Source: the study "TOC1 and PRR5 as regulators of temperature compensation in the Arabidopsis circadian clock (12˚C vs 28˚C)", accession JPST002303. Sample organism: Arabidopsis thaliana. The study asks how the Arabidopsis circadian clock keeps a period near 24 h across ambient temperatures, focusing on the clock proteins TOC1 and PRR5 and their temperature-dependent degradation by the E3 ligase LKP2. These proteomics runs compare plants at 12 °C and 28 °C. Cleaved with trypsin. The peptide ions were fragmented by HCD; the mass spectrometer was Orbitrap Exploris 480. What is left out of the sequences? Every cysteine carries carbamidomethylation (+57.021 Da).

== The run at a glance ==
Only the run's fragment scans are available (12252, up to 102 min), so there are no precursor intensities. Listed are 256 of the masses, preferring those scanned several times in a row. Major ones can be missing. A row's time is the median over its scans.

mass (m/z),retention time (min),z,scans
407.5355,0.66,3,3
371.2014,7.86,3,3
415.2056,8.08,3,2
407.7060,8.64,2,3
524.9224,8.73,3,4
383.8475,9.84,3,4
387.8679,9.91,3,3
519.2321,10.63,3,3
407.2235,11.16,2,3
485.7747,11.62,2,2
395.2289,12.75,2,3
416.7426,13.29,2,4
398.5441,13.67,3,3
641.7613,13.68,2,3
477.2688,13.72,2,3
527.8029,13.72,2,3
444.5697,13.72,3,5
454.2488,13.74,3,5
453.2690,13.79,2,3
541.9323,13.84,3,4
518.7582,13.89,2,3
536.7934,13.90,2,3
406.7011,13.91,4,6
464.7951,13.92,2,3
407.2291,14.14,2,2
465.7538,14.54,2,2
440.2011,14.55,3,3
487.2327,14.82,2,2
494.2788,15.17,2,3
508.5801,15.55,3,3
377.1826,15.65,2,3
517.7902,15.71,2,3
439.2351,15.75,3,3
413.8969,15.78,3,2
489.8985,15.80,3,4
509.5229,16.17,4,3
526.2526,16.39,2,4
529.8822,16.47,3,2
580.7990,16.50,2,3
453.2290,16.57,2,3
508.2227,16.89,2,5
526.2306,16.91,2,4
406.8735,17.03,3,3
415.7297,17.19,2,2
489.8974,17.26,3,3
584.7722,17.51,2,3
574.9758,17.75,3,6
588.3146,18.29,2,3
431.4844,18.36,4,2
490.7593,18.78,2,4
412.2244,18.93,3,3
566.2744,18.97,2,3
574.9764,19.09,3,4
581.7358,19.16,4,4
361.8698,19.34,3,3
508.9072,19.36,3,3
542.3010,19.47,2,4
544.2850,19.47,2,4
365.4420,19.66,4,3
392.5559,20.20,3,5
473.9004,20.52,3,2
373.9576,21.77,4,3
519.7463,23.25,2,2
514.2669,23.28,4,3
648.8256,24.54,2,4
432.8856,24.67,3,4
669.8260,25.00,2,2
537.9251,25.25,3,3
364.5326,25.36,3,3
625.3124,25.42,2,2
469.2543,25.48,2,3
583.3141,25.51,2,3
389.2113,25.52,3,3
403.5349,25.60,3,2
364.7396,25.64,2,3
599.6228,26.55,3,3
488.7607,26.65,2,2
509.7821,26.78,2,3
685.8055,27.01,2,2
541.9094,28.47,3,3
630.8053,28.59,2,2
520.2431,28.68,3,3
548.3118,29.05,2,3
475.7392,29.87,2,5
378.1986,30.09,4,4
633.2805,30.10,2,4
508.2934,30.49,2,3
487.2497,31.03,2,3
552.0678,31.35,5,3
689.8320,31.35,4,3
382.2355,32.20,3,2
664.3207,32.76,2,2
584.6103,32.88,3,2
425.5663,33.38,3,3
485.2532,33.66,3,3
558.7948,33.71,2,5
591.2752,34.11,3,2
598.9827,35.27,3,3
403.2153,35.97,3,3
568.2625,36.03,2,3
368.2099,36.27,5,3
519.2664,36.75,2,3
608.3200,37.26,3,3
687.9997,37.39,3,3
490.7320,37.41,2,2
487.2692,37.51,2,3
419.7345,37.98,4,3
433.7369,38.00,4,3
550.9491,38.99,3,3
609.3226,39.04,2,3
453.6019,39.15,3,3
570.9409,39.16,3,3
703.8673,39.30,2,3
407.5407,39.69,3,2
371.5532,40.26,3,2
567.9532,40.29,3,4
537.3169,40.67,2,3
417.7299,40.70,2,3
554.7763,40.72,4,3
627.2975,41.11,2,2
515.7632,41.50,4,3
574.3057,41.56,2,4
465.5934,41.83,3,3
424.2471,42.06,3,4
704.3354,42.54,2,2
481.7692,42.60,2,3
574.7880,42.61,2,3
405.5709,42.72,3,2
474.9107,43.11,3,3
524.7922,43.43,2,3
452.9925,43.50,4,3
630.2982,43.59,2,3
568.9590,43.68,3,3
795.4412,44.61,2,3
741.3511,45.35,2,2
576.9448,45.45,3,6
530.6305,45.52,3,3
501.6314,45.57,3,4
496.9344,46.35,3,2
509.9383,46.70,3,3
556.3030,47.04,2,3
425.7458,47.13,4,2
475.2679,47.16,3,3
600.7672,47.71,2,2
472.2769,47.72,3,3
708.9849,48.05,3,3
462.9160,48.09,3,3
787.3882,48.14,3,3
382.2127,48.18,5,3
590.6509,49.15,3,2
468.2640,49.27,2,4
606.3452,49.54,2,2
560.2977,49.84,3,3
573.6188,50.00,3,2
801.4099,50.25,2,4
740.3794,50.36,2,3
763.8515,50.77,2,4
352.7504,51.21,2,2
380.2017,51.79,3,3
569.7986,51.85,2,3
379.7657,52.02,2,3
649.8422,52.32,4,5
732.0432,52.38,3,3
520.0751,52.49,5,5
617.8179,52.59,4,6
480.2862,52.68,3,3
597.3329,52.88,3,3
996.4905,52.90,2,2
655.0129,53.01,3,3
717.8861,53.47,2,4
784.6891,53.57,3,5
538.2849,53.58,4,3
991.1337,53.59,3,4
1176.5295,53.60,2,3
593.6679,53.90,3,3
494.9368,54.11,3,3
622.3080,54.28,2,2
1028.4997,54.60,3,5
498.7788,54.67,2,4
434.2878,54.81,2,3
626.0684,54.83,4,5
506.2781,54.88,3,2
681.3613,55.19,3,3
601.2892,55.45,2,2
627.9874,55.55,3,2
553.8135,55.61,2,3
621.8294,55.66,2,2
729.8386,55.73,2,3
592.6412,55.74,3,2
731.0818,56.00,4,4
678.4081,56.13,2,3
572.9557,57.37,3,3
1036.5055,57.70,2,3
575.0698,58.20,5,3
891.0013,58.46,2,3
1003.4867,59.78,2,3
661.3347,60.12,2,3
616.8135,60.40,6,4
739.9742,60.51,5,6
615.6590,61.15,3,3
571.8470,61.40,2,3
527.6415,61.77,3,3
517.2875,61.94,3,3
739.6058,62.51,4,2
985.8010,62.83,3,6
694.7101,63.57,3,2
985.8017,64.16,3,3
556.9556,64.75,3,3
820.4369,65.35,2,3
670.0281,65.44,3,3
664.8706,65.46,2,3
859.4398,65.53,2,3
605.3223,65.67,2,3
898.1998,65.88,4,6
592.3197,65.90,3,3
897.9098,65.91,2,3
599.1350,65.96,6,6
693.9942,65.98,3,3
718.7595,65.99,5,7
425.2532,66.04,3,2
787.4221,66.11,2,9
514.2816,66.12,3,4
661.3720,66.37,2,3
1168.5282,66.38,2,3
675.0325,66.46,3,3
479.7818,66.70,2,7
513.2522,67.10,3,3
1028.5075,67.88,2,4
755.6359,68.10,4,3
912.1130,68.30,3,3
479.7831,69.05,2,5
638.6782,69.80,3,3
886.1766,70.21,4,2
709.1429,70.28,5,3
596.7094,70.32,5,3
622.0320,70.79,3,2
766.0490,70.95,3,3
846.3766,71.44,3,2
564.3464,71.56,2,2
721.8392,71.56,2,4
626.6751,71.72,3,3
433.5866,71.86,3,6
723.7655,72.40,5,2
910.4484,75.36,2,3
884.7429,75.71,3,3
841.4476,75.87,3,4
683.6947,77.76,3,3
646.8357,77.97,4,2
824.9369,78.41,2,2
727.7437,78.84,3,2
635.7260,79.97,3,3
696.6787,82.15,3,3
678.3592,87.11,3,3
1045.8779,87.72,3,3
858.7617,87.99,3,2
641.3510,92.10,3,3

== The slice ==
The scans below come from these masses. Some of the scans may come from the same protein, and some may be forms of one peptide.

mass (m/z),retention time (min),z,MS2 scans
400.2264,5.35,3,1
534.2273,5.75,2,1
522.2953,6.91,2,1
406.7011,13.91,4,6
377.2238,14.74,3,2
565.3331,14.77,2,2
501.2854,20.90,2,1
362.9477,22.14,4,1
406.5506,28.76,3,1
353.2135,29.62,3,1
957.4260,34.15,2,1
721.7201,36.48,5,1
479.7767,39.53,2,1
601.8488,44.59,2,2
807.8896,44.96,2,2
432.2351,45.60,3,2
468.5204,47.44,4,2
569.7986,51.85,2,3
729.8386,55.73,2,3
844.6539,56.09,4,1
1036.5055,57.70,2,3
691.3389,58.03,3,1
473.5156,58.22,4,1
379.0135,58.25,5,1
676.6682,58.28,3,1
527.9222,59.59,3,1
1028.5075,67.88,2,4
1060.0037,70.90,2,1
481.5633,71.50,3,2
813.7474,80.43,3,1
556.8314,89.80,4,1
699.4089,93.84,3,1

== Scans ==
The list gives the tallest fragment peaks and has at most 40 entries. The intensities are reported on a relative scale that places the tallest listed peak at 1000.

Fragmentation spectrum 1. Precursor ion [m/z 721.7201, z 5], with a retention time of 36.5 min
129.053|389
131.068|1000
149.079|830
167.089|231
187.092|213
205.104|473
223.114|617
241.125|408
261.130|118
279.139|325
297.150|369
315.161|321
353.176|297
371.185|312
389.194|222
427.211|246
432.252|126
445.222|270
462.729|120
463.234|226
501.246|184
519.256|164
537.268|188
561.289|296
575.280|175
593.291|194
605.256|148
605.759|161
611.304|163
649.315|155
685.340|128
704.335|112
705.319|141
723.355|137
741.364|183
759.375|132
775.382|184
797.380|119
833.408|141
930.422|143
Matched peaks: 353.176: b6-NH3(2+), 561.289: y5, 775.382: y7, 605.759: b12(2+)+i, 605.256: b12(2+), 705.319: b6-NH3, 432.252: y4, 704.335: b6-H2O
Proposed sequence: RDDHVVSGNGGDAQSSCTRPEMEGESADVEVSAR [0.60]
Protein: Two-component response regulator-like APRR5 (APRR5, Q6LA42), if the peptide is right

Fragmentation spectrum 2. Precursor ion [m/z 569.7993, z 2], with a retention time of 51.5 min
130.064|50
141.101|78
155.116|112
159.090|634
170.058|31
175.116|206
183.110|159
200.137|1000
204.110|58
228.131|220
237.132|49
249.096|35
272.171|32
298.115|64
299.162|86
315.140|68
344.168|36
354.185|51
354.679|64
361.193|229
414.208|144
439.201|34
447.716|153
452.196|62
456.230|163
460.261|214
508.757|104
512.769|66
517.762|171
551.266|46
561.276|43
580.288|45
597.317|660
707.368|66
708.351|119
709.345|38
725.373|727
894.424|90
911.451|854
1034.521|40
Matched peaks: 200.137: a2, 911.451: y6, 725.373: y5, 597.317: y4, 159.090: immonium W, 361.193: y2, 228.131: b2, 460.261: y3, 175.116: y1, 456.230: y6(2+), 447.716: y6-NH3(2+), 414.208: b3, 708.351: y5-NH3, 894.424: y6-NH3, 299.162: y4(2+), 315.140: WQ internal, 512.769: y7(2+), 354.679: y5-NH3(2+), 452.196: WQH internal, 237.132: HV internal, 551.266: WQHV internal, 580.288: y4-NH3, 561.276: parent-NH3(2+), 344.168: y2-NH3
Proposed sequence: NLWQHVWR [0.99]
Protein: Two-component response regulator-like APRR5 (APRR5, Q6LA42) (or a close relative)

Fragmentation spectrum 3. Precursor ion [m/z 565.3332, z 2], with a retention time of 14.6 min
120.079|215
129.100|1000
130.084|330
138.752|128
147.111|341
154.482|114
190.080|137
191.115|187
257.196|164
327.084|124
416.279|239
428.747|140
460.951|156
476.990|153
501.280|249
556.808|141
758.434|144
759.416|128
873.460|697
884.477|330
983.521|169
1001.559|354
Matched peaks: 129.100: y1-H2O, 873.460: y9, 1001.559: y10, 147.111: y1, 130.084: y1-NH3, 884.477: b9, 501.280: y10(2+), 416.279: y4, 257.196: b2, 758.434: y8, 556.808: parent-NH3(2+)
Proposed sequence: KKDAGVDGLVK [0.99]
Protein: Two-component response regulator-like APRR5 (APRR5, Q6LA42)

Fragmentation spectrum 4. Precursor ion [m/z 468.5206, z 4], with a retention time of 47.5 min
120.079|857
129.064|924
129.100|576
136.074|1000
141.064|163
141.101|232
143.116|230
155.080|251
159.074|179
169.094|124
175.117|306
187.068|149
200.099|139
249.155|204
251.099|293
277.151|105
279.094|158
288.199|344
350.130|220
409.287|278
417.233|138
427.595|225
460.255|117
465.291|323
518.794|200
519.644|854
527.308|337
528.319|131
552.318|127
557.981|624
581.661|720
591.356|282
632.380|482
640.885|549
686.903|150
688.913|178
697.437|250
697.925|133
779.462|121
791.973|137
Matched peaks: 136.074: immonium Y, 129.064: b2, 519.644: y12(3+), 581.661: y14(3+), 557.981: y13(3+), 640.885: y10(2+), 632.380: y10-NH3(2+), 288.199: y2, 527.308: y8(2+), 465.291: y11(3+), 175.117: y1, 251.099: DY-CO internal, 591.356: y9(2+), 697.437: y11(2+), 427.595: y10(3+), 350.130: ADY internal, 249.155: YL-CO internal, 518.794: y8-NH3(2+), 159.074: AD-CO internal, 688.913: y11-NH3(2+), 279.094: DY internal, 187.068: AD internal, 200.099: b3, 417.233: y3, 277.151: YL internal
Proposed sequence: GAADYLVKPLRRNELR [0.99]
Protein: Two-component response regulator-like APRR5 (APRR5, Q6LA42)

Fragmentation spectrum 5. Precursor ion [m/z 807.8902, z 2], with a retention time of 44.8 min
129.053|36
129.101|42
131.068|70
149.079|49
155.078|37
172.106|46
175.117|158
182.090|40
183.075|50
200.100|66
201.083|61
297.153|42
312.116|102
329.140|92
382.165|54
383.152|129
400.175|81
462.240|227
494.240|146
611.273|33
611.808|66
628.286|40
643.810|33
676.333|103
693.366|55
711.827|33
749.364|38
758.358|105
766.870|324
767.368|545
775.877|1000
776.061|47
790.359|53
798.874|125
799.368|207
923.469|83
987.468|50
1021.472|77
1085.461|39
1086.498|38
Matched peaks: 775.877: parent-CH4SO(2+), 462.240: y8-CH4SO(2+), 799.368: parent-NH3(2+), 175.117: y1, 494.240: y8(2+), 383.152: b4-NH3, 798.874: parent-H2O(2+), 312.116: b3-NH3, 329.140: b3, 923.469: y8-CH4SO, 400.175: b4, 200.100: b2, 611.808: y11-CH4SO(2+), 693.366: y6, 382.165: b4-H2O, 183.075: b2-NH3, 987.468: y8, 172.106: a2, 628.286: b6, 182.090: b2-H2O, 1085.461: y9-NH3, 643.810: y11(2+)
Proposed sequence: QAEAIDFM[Oxidation]GASFRR [0.90]
Protein: Two-component response regulator-like APRR5 (APRR5, Q6LA42)

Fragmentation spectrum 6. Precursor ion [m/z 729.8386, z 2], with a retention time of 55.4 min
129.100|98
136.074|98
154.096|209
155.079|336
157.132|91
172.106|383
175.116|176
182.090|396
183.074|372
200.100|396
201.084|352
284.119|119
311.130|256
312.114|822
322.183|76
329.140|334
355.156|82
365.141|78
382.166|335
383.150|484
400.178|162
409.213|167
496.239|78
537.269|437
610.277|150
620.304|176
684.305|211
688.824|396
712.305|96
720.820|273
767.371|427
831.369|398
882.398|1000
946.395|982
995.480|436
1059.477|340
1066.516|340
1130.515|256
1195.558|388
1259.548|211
Relative to scan 5, this peptide measures about 156.10 Da lighter. Recurring here: that scan's b2, b3, b4 and y1. Shifted by that mass: scan 5's y6 to 537.269 (y5 here), y8 to 831.369 (y7 here).
Matched peaks: 882.398: y8-CH4SO, 946.395: y8, 312.114: b3-NH3, 383.150: b4-NH3, 537.269: y5, 995.480: y9-CH4SO, 767.371: y7-CH4SO, 831.369: y7, 182.090: b2-H2O, 200.100: b2, 1195.558: y11-CH4SO, 172.106: a2, 183.074: b2-NH3, 201.084: AE internal, 1059.477: y9, 1066.516: y10-CH4SO, 382.166: b4-H2O, 329.140: b3, 720.820: parent-H2O(2+), 311.130: b3-H2O, 1130.515: y10, 684.305: y6, 1259.548: y11, 175.116: y1, 620.304: y6-CH4SO, 409.213: y3, 400.178: b4, 610.277: b6-H2O, 322.183: y2
Proposed sequence: QAEAIDFM[Oxidation]GASFR [0.99]
Protein: Two-component response regulator-like APRR5 (APRR5, Q6LA42)

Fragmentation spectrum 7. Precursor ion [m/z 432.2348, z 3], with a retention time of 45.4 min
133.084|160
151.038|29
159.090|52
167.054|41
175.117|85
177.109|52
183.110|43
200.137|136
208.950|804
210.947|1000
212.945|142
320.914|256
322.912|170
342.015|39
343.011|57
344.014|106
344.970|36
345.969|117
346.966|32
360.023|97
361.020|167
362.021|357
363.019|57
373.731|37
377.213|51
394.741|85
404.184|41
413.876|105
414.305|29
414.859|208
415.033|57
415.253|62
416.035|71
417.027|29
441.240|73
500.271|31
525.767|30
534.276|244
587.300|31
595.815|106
Relative to scan 2, this peptide measures about 156.10 Da heavier. Shared peaks include scan 2's y1. Shifted by that mass, divided by the ion's charge: that scan's y4(2+) to 377.213 (y5(2+) here), y6(2+) to 534.276 (y7(2+) here).
Matched peaks: 534.276: y7(2+), 200.137: a2, 175.117: y1, 441.240: y6(2+), 159.090: immonium W, 377.213: y5(2+), 500.271: y3-NH3, 525.767: y7-NH3(2+)
Proposed sequence: NLWQHVWRR [0.90]
Protein: Two-component response regulator-like APRR5 (APRR5, Q6LA42) (or a close relative)

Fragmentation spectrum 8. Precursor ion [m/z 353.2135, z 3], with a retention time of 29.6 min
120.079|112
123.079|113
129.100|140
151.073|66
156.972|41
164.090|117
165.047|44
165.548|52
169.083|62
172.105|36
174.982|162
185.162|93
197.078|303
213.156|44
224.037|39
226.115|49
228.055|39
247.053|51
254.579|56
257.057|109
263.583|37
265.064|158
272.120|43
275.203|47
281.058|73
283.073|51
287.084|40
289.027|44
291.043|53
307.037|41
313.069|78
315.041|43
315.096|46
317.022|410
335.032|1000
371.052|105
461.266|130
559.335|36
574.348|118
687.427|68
Matched peaks: 129.100: y1-H2O, 461.266: y4, 574.348: y5, 687.427: y6, 275.203: y2, 272.120: b3
Proposed sequence: DGVVLIGEKK [0.90]
Protein: Proteasome subunit alpha type-4-A (PAC1, O81148)

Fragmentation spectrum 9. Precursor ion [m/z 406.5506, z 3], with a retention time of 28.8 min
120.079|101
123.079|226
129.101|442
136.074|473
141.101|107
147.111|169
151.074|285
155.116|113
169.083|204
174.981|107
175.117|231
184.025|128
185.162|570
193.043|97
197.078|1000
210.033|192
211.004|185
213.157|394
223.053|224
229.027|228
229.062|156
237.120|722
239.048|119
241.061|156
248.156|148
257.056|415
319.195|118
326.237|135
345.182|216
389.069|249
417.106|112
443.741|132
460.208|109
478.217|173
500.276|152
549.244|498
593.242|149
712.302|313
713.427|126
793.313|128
Matched peaks: 185.162: a2, 213.157: b2, 175.117: y1, 345.182: y3-H2O, 478.217: y4, 593.242: y5, 460.208: y4-H2O
Proposed sequence: VLLVEADDSTR [0.90]
Protein: Two-component response regulator-like APRR5 (APRR5, Q6LA42)

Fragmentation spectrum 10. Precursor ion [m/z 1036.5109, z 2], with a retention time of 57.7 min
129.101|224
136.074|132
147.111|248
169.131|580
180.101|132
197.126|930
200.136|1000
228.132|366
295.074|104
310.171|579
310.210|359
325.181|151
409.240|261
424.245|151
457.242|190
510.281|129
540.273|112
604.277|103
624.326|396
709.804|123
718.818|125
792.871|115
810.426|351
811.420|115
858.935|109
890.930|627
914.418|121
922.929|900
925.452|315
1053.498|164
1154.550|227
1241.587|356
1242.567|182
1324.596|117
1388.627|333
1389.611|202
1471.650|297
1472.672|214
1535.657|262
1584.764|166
Matched peaks: 200.136: a2, 197.126: PV internal, 922.929: y16(2+), 890.930: y16-CH4SO(2+), 169.131: PV-CO internal, 310.171: y2, 624.326: y5, 228.132: b2, 310.210: IPV internal, 1241.587: y11, 810.426: y7, 1388.627: y12, 925.452: y8, 1471.650: y13-CH4SO, 1535.657: y13, 409.240: y3, 147.111: y1, 1154.550: y10, 129.101: y1-H2O, 457.242: PVIM[Oxidation] internal, 1053.498: y9, 325.181: b3, 424.245: b4, 136.074: immonium Y, 510.281: y4, 914.418: y16-NH3(2+), 295.074: M[Oxidation]M[Oxidation] internal, 604.277: PVIM[Oxidation]M[Oxidation] internal
Proposed sequence: NIPVIM[Oxidation]M[Oxidation]STQDSVNTVYK [0.99]
Protein: Two-component response regulator-like APRR5 (APRR5, Q6LA42)

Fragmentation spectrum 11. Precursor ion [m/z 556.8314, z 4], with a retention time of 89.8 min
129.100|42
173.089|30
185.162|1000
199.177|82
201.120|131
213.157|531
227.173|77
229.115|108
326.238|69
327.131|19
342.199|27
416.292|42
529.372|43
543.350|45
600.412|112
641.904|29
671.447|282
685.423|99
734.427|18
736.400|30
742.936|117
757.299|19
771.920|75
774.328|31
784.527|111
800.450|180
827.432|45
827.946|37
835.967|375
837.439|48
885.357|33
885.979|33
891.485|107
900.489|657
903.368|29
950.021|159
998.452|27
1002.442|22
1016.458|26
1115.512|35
Matched peaks: 185.162: a2, 900.489: y16(2+), 213.157: b2, 835.967: y15(2+), 671.447: y6, 800.450: y14(2+), 950.021: y17(2+), 201.120: VE-CO internal, 742.936: y13(2+), 600.412: y5, 784.527: y7, 229.115: VE internal, 891.485: y16-H2O(2+), 685.423: y12(2+), 199.177: LL-CO internal, 227.173: LL internal, 326.238: b3, 529.372: y4, 129.100: y1-H2O, 416.292: y3, 641.904: y11(2+), 342.199: LVE internal, 734.427: y13-NH3(2+)
Proposed sequence: VLLVEADDSTRQIIAALLRK [0.99]
Protein: Two-component response regulator-like APRR5 (APRR5, Q6LA42)

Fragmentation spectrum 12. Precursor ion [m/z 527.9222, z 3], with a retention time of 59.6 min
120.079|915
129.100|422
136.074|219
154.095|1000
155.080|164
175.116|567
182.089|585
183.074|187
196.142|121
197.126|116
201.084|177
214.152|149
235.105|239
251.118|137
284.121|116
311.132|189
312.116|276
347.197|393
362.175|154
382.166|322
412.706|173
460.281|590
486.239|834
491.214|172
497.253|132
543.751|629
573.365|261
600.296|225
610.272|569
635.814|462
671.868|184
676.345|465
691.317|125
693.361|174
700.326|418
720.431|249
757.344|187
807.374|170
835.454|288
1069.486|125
Matched peaks: 120.079: immonium F, 486.239: y8(2+), 543.751: y9(2+), 175.116: y1, 676.345: y6-NH3, 635.814: y11(2+), 700.326: y12(2+), 312.116: b3, 235.105: SF internal, 600.296: y10(2+), 183.074: b2, 201.084: AE internal, 693.361: y6, 412.706: y7(2+), 807.374: y7-NH3, 155.080: a2, 691.317: y12-H2O(2+), 1069.486: y9-NH3, 284.121: a3
Proposed sequence: [Gln->pyro-Glu]-QAEAIDFMGASFRR [0.99]
Protein: Two-component response regulator-like APRR5 (APRR5, Q6LA42)
Another precursor seems to contribute: QIHEIKDFLLTAR (3+, m/z 528.63): 347.197: y3, 460.281: y4, 573.365: y5, 720.431: y6, 835.454: y7

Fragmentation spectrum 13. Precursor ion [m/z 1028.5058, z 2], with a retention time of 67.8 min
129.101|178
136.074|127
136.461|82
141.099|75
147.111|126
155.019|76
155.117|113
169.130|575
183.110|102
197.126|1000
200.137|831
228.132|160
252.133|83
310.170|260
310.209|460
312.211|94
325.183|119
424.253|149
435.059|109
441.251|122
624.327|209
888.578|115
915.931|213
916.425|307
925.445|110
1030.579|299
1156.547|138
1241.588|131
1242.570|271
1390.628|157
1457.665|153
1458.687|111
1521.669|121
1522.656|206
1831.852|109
Matched peaks: 200.137: a2, 310.209: IPV internal, 310.170: y2, 624.327: y5, 129.101: y1-H2O, 228.132: b2, 424.253: b4, 1241.588: y11, 136.074: immonium Y, 147.111: y1, 325.183: b3, 925.445: y8
Proposed sequence: NIPVIMM[Oxidation]STQDSVNTVYK [0.45]; else NIPVIM[Oxidation]MSTQDSVNTVYK [0.40]
Too few site-determining ions to place the modification firmly.
Protein: Two-component response regulator-like APRR5 (APRR5, Q6LA42)

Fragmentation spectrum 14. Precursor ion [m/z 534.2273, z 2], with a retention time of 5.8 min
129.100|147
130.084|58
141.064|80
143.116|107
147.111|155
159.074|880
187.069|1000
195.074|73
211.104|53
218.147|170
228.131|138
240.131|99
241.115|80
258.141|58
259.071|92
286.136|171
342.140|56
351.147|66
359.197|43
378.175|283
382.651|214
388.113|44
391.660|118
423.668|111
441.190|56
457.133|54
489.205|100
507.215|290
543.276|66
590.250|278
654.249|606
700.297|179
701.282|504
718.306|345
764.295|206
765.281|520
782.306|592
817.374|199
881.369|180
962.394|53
Matched peaks: 187.069: b2, 159.074: a2, 654.249: y5, 782.306: y6, 765.281: y6-NH3, 718.306: y6-CH4SO, 507.215: y4, 378.175: y3, 590.250: y5-CH4SO, 382.651: y6-H2O(2+), 764.295: y6-H2O, 817.374: y7-CH4SO, 881.369: y7, 286.136: b3, 218.147: y2, 147.111: y1, 129.100: y1-H2O, 228.131: VQ internal, 391.660: y6(2+), 489.205: y4-H2O, 130.084: y1-NH3, 258.141: a3, 441.190: y7(2+)
Proposed sequence: DAVQM[Oxidation]ECAK [0.99]
Protein: Two-component response regulator-like APRR5 (APRR5, Q6LA42)

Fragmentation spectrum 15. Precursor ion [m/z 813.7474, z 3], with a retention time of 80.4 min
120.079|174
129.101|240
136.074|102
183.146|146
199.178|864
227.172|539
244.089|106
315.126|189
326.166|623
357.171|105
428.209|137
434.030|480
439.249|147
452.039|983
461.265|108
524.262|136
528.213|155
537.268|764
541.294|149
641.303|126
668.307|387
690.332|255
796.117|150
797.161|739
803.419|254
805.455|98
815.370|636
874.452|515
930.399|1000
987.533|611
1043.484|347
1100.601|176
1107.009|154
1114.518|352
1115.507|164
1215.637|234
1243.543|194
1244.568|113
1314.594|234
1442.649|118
Matched peaks: 930.399: y8, 199.178: a2, 537.268: y5, 815.370: y7, 227.172: b2, 668.307: y6, 1114.518: y10, 1043.484: y9, 1314.594: y12, 315.126: ANE internal, 120.079: immonium F, 1107.009: y20(2+), 541.294: b5, 428.209: LANE internal, 524.262: b5-NH3, 1442.649: y13, 357.171: NEL internal
Proposed sequence: LLANELQSKQAEAIDFMGASFR [0.90]
Protein: Two-component response regulator-like APRR5 (APRR5, Q6LA42)
Another precursor seems to contribute: DSPLDIIAINDTGGVK (2+, m/z 814.43): 461.265: y5, 641.303: b6, 690.332: y7, 874.452: y9, 987.533: y10, 1215.637: y12

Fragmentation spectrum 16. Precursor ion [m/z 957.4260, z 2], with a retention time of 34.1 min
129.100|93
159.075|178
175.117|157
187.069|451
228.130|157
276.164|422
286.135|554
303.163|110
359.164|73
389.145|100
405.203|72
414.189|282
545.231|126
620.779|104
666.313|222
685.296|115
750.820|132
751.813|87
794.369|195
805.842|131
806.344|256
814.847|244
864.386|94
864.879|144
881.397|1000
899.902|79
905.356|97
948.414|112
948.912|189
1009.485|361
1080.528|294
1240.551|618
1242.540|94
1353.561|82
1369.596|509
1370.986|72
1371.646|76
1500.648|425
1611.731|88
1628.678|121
Relative to scan 14, this peptide measures about 846.40 Da heavier. Recurring here: scan 14's b2 and b3. Shifted by that mass, divided by the ion's charge: that scan's y5 to 1500.648 (y12 here), y6 to 1628.678 (y13 here), y6(2+) to 814.847 (y13(2+) here), y7(2+) to 864.386 (y14(2+) here).
Matched peaks: 881.397: y7, 1240.551: y10, 286.135: b3, 1369.596: y11, 187.069: b2, 1500.648: y12, 276.164: y2, 1009.485: y8, 1080.528: y9, 414.189: b4, 806.344: y13-NH3(2+), 814.847: y13(2+), 666.313: y5, 794.369: y6, 948.912: parent-NH3(2+), 159.075: a2, 228.130: VQ internal, 175.117: y1, 750.820: y12(2+), 805.842: y13-H2O(2+), 545.231: b5, 1628.678: y13, 685.296: y11(2+), 948.414: parent-H2O(2+), 620.779: y10(2+), 389.145: QME internal, 864.386: y14(2+), 899.902: y15(2+), 405.203: y3
Proposed sequence: DAVQMECAKSQFNETR [0.99]
Protein: Two-component response regulator-like APRR5 (APRR5, Q6LA42)

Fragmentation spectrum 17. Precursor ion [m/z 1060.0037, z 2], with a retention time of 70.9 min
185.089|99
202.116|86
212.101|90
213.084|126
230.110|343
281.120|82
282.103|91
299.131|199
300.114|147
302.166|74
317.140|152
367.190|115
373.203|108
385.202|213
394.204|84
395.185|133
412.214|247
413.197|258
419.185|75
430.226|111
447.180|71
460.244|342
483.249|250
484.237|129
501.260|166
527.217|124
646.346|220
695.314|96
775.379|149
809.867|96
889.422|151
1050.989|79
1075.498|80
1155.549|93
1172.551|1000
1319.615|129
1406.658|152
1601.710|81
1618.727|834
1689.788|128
Matched peaks: 1172.551: y10, 1618.727: y14, 230.110: b2, 460.244: y4, 413.197: b4-NH3, 483.249: b5-H2O, 412.214: b4-H2O, 646.346: y6, 299.131: b3-H2O, 501.260: b5, 1406.658: y12, 317.140: b3, 889.422: y8, 775.379: y7, 300.114: b3-NH3, 484.237: b5-NH3, 1319.615: y11, 1689.788: y15, 213.084: b2-NH3, 527.217: PWNE internal, 430.226: b4, 373.203: TSLA internal, 809.867: y14(2+), 695.314: y12-NH3(2+), 212.101: b2-H2O, 202.116: a2, 1601.710: y14-NH3, 1075.498: y9, 1050.989: parent-H2O(2+), 302.166: TSL internal, 447.180: PDSF internal
Proposed sequence: QTSLAPDSFPWNESVGQQK [0.99]
Protein: Two-component response regulator-like APRR5 (APRR5, Q6LA42)

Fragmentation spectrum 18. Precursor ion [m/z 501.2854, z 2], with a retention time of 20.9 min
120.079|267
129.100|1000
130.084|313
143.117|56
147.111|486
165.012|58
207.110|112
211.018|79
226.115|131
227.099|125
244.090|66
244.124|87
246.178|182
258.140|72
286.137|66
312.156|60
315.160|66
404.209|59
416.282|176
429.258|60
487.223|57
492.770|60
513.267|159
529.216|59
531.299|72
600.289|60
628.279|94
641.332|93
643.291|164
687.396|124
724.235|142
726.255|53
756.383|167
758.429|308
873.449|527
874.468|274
Against scan 3, this peptide measures about 128.10 Da lighter. Shared peaks include scan 3's y1, y4, y8 and y9. Moved by the same mass: scan 3's b9 to 756.383 (b8 here).
Matched peaks: 129.100: y1-H2O, 873.449: y9, 147.111: y1, 130.084: y1-NH3, 758.429: y8, 246.178: y2, 416.282: y4, 756.383: b8, 643.291: b7, 226.115: b2-H2O, 227.099: b2-NH3, 687.396: y7, 244.124: b2, 244.090: DAG internal, 286.137: DGL internal, 315.160: b3, 492.770: parent-NH3(2+)
Proposed sequence: KDAGVDGLVK [0.99]
Protein: Two-component response regulator-like APRR5 (APRR5, Q6LA42)

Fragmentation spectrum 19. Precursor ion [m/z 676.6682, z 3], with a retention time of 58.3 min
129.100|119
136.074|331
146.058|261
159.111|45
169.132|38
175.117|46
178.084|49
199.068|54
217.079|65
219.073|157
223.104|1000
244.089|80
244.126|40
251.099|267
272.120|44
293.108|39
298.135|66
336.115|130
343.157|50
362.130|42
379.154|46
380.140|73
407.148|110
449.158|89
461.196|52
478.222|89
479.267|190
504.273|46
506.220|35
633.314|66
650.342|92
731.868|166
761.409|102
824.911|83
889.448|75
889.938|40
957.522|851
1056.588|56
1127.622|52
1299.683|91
Matched peaks: 223.104: a2, 957.522: y8, 136.074: immonium Y, 251.099: b2, 479.267: y8(2+), 731.868: y13(2+), 336.115: YGD internal, 761.409: y6, 650.342: y12(2+), 1299.683: y12, 449.158: b4-H2O, 824.911: y15(2+), 244.089: GDA internal, 889.448: y16(2+), 380.140: b3, 633.314: y5, 217.079: ES internal, 1056.588: y9, 199.068: ES-H2O internal, 1127.622: y10, 343.157: GDAV internal, 504.273: y4, 175.117: y1, 362.130: b3-H2O, 244.126: y4-NH3(2+), 293.108: YE internal
Proposed sequence: SYESVYGDAVPVKELSER [0.99]
Protein: Proteasome subunit alpha type-3 (PAG1, O23715)

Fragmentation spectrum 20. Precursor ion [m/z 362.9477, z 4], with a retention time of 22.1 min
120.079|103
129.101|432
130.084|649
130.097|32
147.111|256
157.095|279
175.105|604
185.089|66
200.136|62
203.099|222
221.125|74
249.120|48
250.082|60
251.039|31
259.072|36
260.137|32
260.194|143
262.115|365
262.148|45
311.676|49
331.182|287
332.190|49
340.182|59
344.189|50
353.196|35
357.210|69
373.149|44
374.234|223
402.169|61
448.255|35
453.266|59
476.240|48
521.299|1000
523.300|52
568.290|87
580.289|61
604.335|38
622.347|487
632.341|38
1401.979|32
Matched peaks: 521.299: y4, 130.084: y1-NH3, 175.105: TT-CO internal, 622.347: y5, 129.101: y1-H2O, 262.115: FN internal, 147.111: y1, 374.234: y3, 203.099: TT internal, 260.194: y2, 120.079: immonium F, 221.125: TF-CO internal, 357.210: y3-NH3, 185.089: TT-H2O internal, 311.676: y5(2+), 249.120: TF internal, 476.240: TFNI internal, 604.335: y5-H2O, 353.196: y6-H2O(2+)
Proposed sequence: TPEEIRTTFNIK [0.90]
Protein: SKP1-like protein 1A (SKP1A, Q39255)

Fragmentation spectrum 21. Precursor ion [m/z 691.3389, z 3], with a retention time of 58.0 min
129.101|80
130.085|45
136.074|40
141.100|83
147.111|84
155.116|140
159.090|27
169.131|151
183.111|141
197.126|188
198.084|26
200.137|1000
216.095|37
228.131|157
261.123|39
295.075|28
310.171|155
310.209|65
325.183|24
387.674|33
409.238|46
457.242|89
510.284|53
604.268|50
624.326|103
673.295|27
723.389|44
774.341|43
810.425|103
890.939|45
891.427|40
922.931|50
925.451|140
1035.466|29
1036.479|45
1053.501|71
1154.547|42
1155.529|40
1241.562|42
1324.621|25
Same neutral mass as scan 10, in a different charge state and at about the same time. Shared peaks include that scan's y3, y4, y5, y7, y8, y9, y10 and y16(2+).
Matched peaks: 200.137: a2, 197.126: PV internal, 228.131: b2, 310.171: y2, 169.131: PV-CO internal, 925.451: y8, 624.326: y5, 810.425: y7, 457.242: PVIM[Oxidation] internal, 147.111: y1, 129.101: y1-H2O, 1053.501: y9, 310.209: IPV internal, 510.284: y4, 922.931: y16(2+), 409.238: y3, 1036.479: y9-NH3, 130.085: y1-NH3, 723.389: y6, 1154.547: y10, 136.074: immonium Y, 261.123: IM[Oxidation] internal, 216.095: NT internal, 295.075: M[Oxidation]M[Oxidation] internal, 198.084: NT-H2O internal, 1324.621: y12-CH4SO, 325.183: b3
Proposed sequence: NIPVIM[Oxidation]M[Oxidation]STQDSVNTVYK [0.99]
Protein: Two-component response regulator-like APRR5 (APRR5, Q6LA42)

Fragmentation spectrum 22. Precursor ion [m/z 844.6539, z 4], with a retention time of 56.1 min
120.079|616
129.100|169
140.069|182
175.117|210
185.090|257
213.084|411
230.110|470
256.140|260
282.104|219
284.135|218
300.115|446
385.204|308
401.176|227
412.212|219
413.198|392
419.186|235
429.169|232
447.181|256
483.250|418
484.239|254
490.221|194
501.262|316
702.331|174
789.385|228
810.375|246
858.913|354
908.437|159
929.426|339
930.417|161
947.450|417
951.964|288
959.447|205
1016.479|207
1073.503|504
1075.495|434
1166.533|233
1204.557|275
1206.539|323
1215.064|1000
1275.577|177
Matched peaks: 1215.064: b23(2+), 120.079: immonium F, 1073.503: y21(2+), 230.110: b2, 300.115: b3-NH3, 1075.495: y11, 483.250: b5-H2O, 947.450: b9, 213.084: b2-NH3, 413.198: b4-NH3, 858.913: y17(2+), 929.426: b9-H2O, 1206.539: b23-NH3(2+), 501.262: b5, 951.964: y19(2+), 1204.557: y12, 256.140: PW-CO internal, 447.181: PDSF internal, 484.239: b5-NH3, 810.375: y23(3+), 1166.533: y22(2+), 789.385: y7, 412.212: b4-H2O, 284.135: PW internal, 175.117: y1, 1016.479: y20(2+), 1275.577: y13, 930.417: b9-NH3, 908.437: y18(2+)
Proposed sequence: QTSLAPDSFPWNESVGQQKAEGASANNSNGKR [0.90]
Protein: Two-component response regulator-like APRR5 (APRR5, Q6LA42)

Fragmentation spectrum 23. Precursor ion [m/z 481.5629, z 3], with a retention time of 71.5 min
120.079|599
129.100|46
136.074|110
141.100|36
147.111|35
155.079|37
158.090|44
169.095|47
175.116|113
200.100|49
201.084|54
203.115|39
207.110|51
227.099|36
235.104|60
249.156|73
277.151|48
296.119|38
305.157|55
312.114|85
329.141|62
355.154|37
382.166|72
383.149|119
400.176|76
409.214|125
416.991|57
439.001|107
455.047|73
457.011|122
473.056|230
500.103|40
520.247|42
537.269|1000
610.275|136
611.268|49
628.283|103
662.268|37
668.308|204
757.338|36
Against scan 6, this peptide measures about 16.00 Da lighter. Shared peaks include that scan's b2, b3, b4, y1, y3 and y5. Moved by the same mass: that scan's y6 to 668.308.
Matched peaks: 537.269: y5, 120.079: immonium F, 668.308: y6, 610.275: b6-H2O, 409.214: y3, 383.149: b4-NH3, 175.116: y1, 628.283: b6, 312.114: b3-NH3, 400.176: b4, 382.166: b4-H2O, 329.141: b3, 235.104: SF internal, 305.157: y2-NH3, 201.084: AE internal, 207.110: SF-CO internal, 200.100: b2, 158.090: y1-NH3, 520.247: y5-NH3, 757.338: b7-H2O
Proposed sequence: QAEAIDFMGASFR [0.99]
Protein: Two-component response regulator-like APRR5 (APRR5, Q6LA42)

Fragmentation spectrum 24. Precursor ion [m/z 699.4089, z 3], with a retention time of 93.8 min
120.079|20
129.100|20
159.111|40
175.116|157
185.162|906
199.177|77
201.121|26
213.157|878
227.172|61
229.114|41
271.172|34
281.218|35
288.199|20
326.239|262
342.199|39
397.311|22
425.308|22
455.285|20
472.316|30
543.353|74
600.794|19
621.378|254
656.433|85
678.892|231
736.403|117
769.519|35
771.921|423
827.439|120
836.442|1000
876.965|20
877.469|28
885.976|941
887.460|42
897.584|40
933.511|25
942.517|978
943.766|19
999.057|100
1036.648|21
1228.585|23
Compared with scan 11, this peptide measures about 128.09 Da lighter. Shared peaks include that scan's b2 and b3. Moved by the same mass, divided by the ion's charge: scan 11's y3 to 288.199 (y2 here), y5 to 472.316 (y4 here), y6 to 543.353 (y5 here), y7 to 656.433 (y6 here), y12(2+) to 621.378 (y11(2+) here).
Matched peaks: 836.442: y15(2+), 942.517: y17(2+), 885.976: y16(2+), 185.162: a2, 213.157: b2, 771.921: y14(2+), 326.239: b3, 621.378: y11(2+), 678.892: y12(2+), 175.116: y1, 827.439: y15-H2O(2+), 736.403: y13(2+), 999.057: y18(2+), 656.433: y6, 199.177: LL-CO internal, 543.353: y5, 227.172: LL internal, 229.114: VE internal, 342.199: LVE internal, 769.519: y7, 271.172: y2-NH3, 472.316: y4, 877.469: y16-NH3(2+), 201.121: VE-CO internal, 933.511: y17-H2O(2+), 425.308: b4, 397.311: a4, 1036.648: y9-NH3, 876.965: y16-H2O(2+), 288.199: y2
Proposed sequence: VLLVEADDSTRQIIAALLR [0.99]
Protein: Two-component response regulator-like APRR5 (APRR5, Q6LA42)

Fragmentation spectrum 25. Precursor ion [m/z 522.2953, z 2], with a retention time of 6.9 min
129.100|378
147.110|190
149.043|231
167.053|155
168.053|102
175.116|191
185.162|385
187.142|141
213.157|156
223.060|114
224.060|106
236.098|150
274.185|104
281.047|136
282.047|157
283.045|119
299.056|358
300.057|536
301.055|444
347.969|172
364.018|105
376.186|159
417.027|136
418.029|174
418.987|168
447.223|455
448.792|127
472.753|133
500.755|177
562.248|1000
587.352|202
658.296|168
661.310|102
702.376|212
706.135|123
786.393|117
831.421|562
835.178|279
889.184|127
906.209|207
Matched peaks: 831.421: y7, 185.162: a2, 702.376: y6, 587.352: y5, 175.116: y1, 213.157: b2, 472.753: y8(2+), 274.185: y2
Proposed sequence: VLEDGQKVR [0.99]
Protein: Large ribosomal subunit protein uL24c (RPL24, P92959)

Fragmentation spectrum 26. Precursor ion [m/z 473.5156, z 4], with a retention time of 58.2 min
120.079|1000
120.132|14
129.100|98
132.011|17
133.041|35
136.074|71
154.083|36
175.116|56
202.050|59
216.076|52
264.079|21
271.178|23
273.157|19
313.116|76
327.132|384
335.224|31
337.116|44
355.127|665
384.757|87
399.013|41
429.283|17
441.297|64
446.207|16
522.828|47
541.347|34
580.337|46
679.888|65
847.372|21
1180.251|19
Matched peaks: 384.757: y6(2+), 136.074: immonium Y, 679.888: y12(2+), 441.297: y7(2+), 175.116: y1, 522.828: y8(2+), 580.337: y9(2+), 133.041: a1, 541.347: y4, 335.224: y5(2+), 271.178: y4(2+), 847.372: b8, 264.079: a2
Proposed sequence: CMLKGAADYLVKPLRR [0.90]
Protein: Two-component response regulator-like APRR5 (APRR5, Q6LA42)

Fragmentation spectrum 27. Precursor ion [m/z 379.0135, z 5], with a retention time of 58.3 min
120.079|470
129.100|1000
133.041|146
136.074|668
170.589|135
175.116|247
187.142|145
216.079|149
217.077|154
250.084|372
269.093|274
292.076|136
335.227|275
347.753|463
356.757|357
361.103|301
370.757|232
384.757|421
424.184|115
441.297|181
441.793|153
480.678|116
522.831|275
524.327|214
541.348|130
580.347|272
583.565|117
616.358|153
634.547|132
Same neutral mass as scan 26, at another charge and at about the same time. Shared peaks include that scan's y1, y4, y5(2+), y6(2+), y7(2+), y8(2+) and y9(2+).
Matched peaks: 136.074: immonium Y, 384.757: y6(2+), 335.227: y5(2+), 522.831: y8(2+), 580.347: y9(2+), 175.116: y1, 524.327: y4-NH3, 441.297: y7(2+), 133.041: a1, 292.076: b2, 541.348: y4, 424.184: b8(2+)
Proposed sequence: CMLKGAADYLVKPLRR [0.99]
Protein: Two-component response regulator-like APRR5 (APRR5, Q6LA42)

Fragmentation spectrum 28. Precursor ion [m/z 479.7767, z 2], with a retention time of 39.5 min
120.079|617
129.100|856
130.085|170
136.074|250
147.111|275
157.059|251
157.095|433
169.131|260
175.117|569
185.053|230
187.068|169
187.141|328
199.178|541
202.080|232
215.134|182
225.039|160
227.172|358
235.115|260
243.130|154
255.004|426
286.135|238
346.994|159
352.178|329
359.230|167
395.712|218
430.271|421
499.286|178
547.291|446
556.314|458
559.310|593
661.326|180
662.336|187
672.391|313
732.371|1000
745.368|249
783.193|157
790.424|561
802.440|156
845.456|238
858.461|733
Matched peaks: 732.371: y7, 120.079: immonium F, 175.117: y1, 199.178: a2, 547.291: y5, 227.172: b2, 845.456: y8, 661.326: y6
Proposed sequence: ILANPAGFR [0.80]
Protein: Topless-related protein 3 (TPR3, Q84JM4), if the peptide is right

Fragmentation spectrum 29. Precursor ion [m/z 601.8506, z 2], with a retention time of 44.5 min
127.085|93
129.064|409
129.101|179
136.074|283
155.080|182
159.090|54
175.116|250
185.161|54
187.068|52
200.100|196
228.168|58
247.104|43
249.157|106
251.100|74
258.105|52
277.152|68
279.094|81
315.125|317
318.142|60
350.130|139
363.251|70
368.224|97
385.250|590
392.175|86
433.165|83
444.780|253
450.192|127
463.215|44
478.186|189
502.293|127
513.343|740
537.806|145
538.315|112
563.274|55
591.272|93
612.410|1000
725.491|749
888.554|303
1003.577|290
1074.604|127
Against scan 4, the neutral mass is about 668.37 Da lighter. Recurring here: that scan's b2, b3 and y1. Shifted by that mass, divided by the ion's charge: that scan's y11(2+) to 363.251 (y6(2+) here).
Matched peaks: 612.410: y5, 725.491: y6, 513.343: y4, 385.250: y3, 129.064: b2, 315.125: b4, 888.554: y7, 1003.577: y8, 136.074: immonium Y, 444.780: y7(2+), 175.116: y1, 200.100: b3, 478.186: b5, 537.806: y9(2+), 350.130: ADY internal, 450.192: a5, 502.293: y8(2+), 249.157: YL-CO internal, 368.224: y3-NH3, 591.272: b6, 392.175: DYL internal, 279.094: DY internal, 251.100: DY-CO internal, 363.251: y6(2+), 277.152: YL internal, 228.168: VK internal, 563.274: a6, 187.068: AD internal, 258.105: AAD internal, 463.215: ADYL internal
Proposed sequence: GAADYLVKPLR [0.99]
Protein: Two-component response regulator-like APRR5 (APRR5, Q6LA42) (or a close relative)

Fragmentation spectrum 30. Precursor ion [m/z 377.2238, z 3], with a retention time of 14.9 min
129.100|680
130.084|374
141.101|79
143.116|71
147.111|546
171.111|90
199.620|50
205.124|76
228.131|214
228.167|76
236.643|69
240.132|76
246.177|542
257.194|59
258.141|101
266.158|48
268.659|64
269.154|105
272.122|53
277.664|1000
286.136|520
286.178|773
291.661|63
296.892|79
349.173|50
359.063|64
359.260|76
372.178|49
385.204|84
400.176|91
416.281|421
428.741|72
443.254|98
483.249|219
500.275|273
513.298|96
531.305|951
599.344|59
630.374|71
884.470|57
The same neutral mass as scan 3, in a different charge state and at about the same time. The peaks in common include that scan's b2, b9, y1 and y4.
Matched peaks: 531.305: y5, 129.100: b2(2+), 147.111: y1, 246.177: y2, 286.136: DGL internal, 416.281: y4, 130.084: y1-NH3, 500.275: b5, 483.249: b5-NH3, 228.131: AGV internal, 443.254: b4, 513.298: y5-H2O, 171.111: GL internal, 385.204: VDGL internal, 359.260: y3, 228.167: y2-H2O, 143.116: GL-CO internal, 630.374: y6, 291.661: b6-NH3(2+), 257.194: b2, 599.344: b6, 884.470: b9, 272.122: GVD internal, 349.173: b7-NH3(2+), 266.158: y5(2+)
Proposed sequence: KKDAGVDGLVK [0.99]
Protein: Two-component response regulator-like APRR5 (APRR5, Q6LA42)

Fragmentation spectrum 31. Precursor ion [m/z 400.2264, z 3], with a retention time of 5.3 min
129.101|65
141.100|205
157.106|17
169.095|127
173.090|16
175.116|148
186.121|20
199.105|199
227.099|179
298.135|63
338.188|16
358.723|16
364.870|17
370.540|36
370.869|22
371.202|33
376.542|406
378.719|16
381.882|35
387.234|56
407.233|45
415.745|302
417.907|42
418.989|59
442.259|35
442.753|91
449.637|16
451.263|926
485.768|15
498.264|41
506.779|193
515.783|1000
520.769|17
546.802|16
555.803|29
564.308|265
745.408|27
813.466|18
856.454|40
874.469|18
Matched peaks: 515.783: y10(2+), 451.263: y9(2+), 376.542: y11(3+), 415.745: y8(2+), 564.308: y11(2+), 141.100: a2, 199.105: PE-CO internal, 506.779: y10-H2O(2+), 227.099: PE internal, 175.116: y1, 169.095: b2, 442.753: y9-NH3(2+), 298.135: b3, 387.234: y7(2+), 407.233: y8-NH3(2+), 442.259: y9-H2O(2+), 186.121: GK internal, 157.106: y1-H2O, 358.723: y6(2+), 378.719: y7-NH3(2+)
Proposed sequence: APEAGGGKLSRR [0.99]
Protein: Two-component response regulator-like APRR5 (APRR5, Q6LA42)

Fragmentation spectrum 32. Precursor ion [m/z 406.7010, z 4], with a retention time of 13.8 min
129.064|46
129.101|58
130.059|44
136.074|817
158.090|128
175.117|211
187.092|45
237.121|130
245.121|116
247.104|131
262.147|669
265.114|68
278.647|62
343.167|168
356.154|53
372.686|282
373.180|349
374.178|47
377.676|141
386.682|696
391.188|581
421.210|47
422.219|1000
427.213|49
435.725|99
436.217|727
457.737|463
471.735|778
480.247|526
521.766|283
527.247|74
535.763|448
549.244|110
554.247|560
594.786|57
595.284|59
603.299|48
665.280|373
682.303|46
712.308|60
Matched peaks: 136.074: immonium Y, 471.735: b8(2+), 436.217: b7(2+), 386.682: b6(2+), 262.147: y2, 391.188: y3, 554.247: y4, 535.763: b9(2+), 665.280: y5-NH3, 373.180: y3-H2O, 175.117: y1, 343.167: b5(2+), 377.676: b6-H2O(2+), 158.090: y1-NH3, 245.121: y2-NH3, 527.247: b9-NH3(2+), 278.647: b4(2+), 427.213: b7-H2O(2+), 682.303: y5, 187.092: y3-H2O(2+)
Proposed sequence: RNREESVAQYESR [0.99]
Protein: Two-component response regulator-like APRR5 (APRR5, Q6LA42)

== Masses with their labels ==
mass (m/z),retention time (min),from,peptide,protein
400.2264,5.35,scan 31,APEAGGGKLSRR,APRR5
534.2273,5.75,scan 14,DAVQM[Oxidation]ECAK,APRR5
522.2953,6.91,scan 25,VLEDGQKVR,RPL24
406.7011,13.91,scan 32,RNREESVAQYESR,APRR5
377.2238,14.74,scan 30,KKDAGVDGLVK,APRR5
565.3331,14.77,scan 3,KKDAGVDGLVK,APRR5
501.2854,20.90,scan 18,KDAGVDGLVK,APRR5
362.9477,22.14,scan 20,TPEEIRTTFNIK,SKP1A
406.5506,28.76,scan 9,VLLVEADDSTR,APRR5
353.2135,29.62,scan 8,DGVVLIGEKK,PAC1
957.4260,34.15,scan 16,DAVQMECAKSQFNETR,APRR5
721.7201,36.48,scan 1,RDDHVVSGNGGDAQSSCTRPEMEGESADVEVSAR (uncertain),"APRR5, if the peptide is right"
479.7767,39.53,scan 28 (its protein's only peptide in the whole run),ILANPAGFR (uncertain),"TPR3, if the peptide is right (rests on one peptide)"
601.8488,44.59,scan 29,GAADYLVKPLR,APRR5 (or a close relative)
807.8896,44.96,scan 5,QAEAIDFM[Oxidation]GASFRR,APRR5
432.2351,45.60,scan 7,NLWQHVWRR,APRR5 (or a close relative)
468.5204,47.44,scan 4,GAADYLVKPLRRNELR,APRR5
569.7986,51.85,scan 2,NLWQHVWR,APRR5 (or a close relative)
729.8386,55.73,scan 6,QAEAIDFM[Oxidation]GASFR,APRR5
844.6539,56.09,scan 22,QTSLAPDSFPWNESVGQQKAEGASANNSNGKR,APRR5
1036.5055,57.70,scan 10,NIPVIM[Oxidation]M[Oxidation]STQDSVNTVYK,APRR5
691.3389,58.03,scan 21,NIPVIM[Oxidation]M[Oxidation]STQDSVNTVYK,APRR5
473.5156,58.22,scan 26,CMLKGAADYLVKPLRR,APRR5
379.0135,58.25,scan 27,CMLKGAADYLVKPLRR,APRR5
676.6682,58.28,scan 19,SYESVYGDAVPVKELSER,PAG1
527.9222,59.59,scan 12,[Gln->pyro-Glu]-QAEAIDFMGASFRR,APRR5
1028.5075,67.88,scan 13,NIPVIMM[Oxidation]STQDSVNTVYK (site uncertain),APRR5
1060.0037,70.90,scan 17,QTSLAPDSFPWNESVGQQK,APRR5
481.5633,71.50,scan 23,QAEAIDFMGASFR,APRR5
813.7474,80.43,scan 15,LLANELQSKQAEAIDFMGASFR,APRR5
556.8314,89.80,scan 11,VLLVEADDSTRQIIAALLRK,APRR5
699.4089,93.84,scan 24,VLLVEADDSTRQIIAALLR,APRR5

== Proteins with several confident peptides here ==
- Scans 2, 3, 4, 5, 6, 7, 9, 10, 11, 12, 13, 14, 15, 16, 17, 18, 21, 22, 23, 24, 26, 27, 29, 30, 31 and 32: 20 peptides of Two-component response regulator-like APRR5 (APRR5, Q6LA42). These scans cover residues 15-26, 30-40, 52-71, 125-203, 237-275 and 279-291 of its 558 residues. 3 of the peptides could also come from a close relative. Scan 1 may belong here too.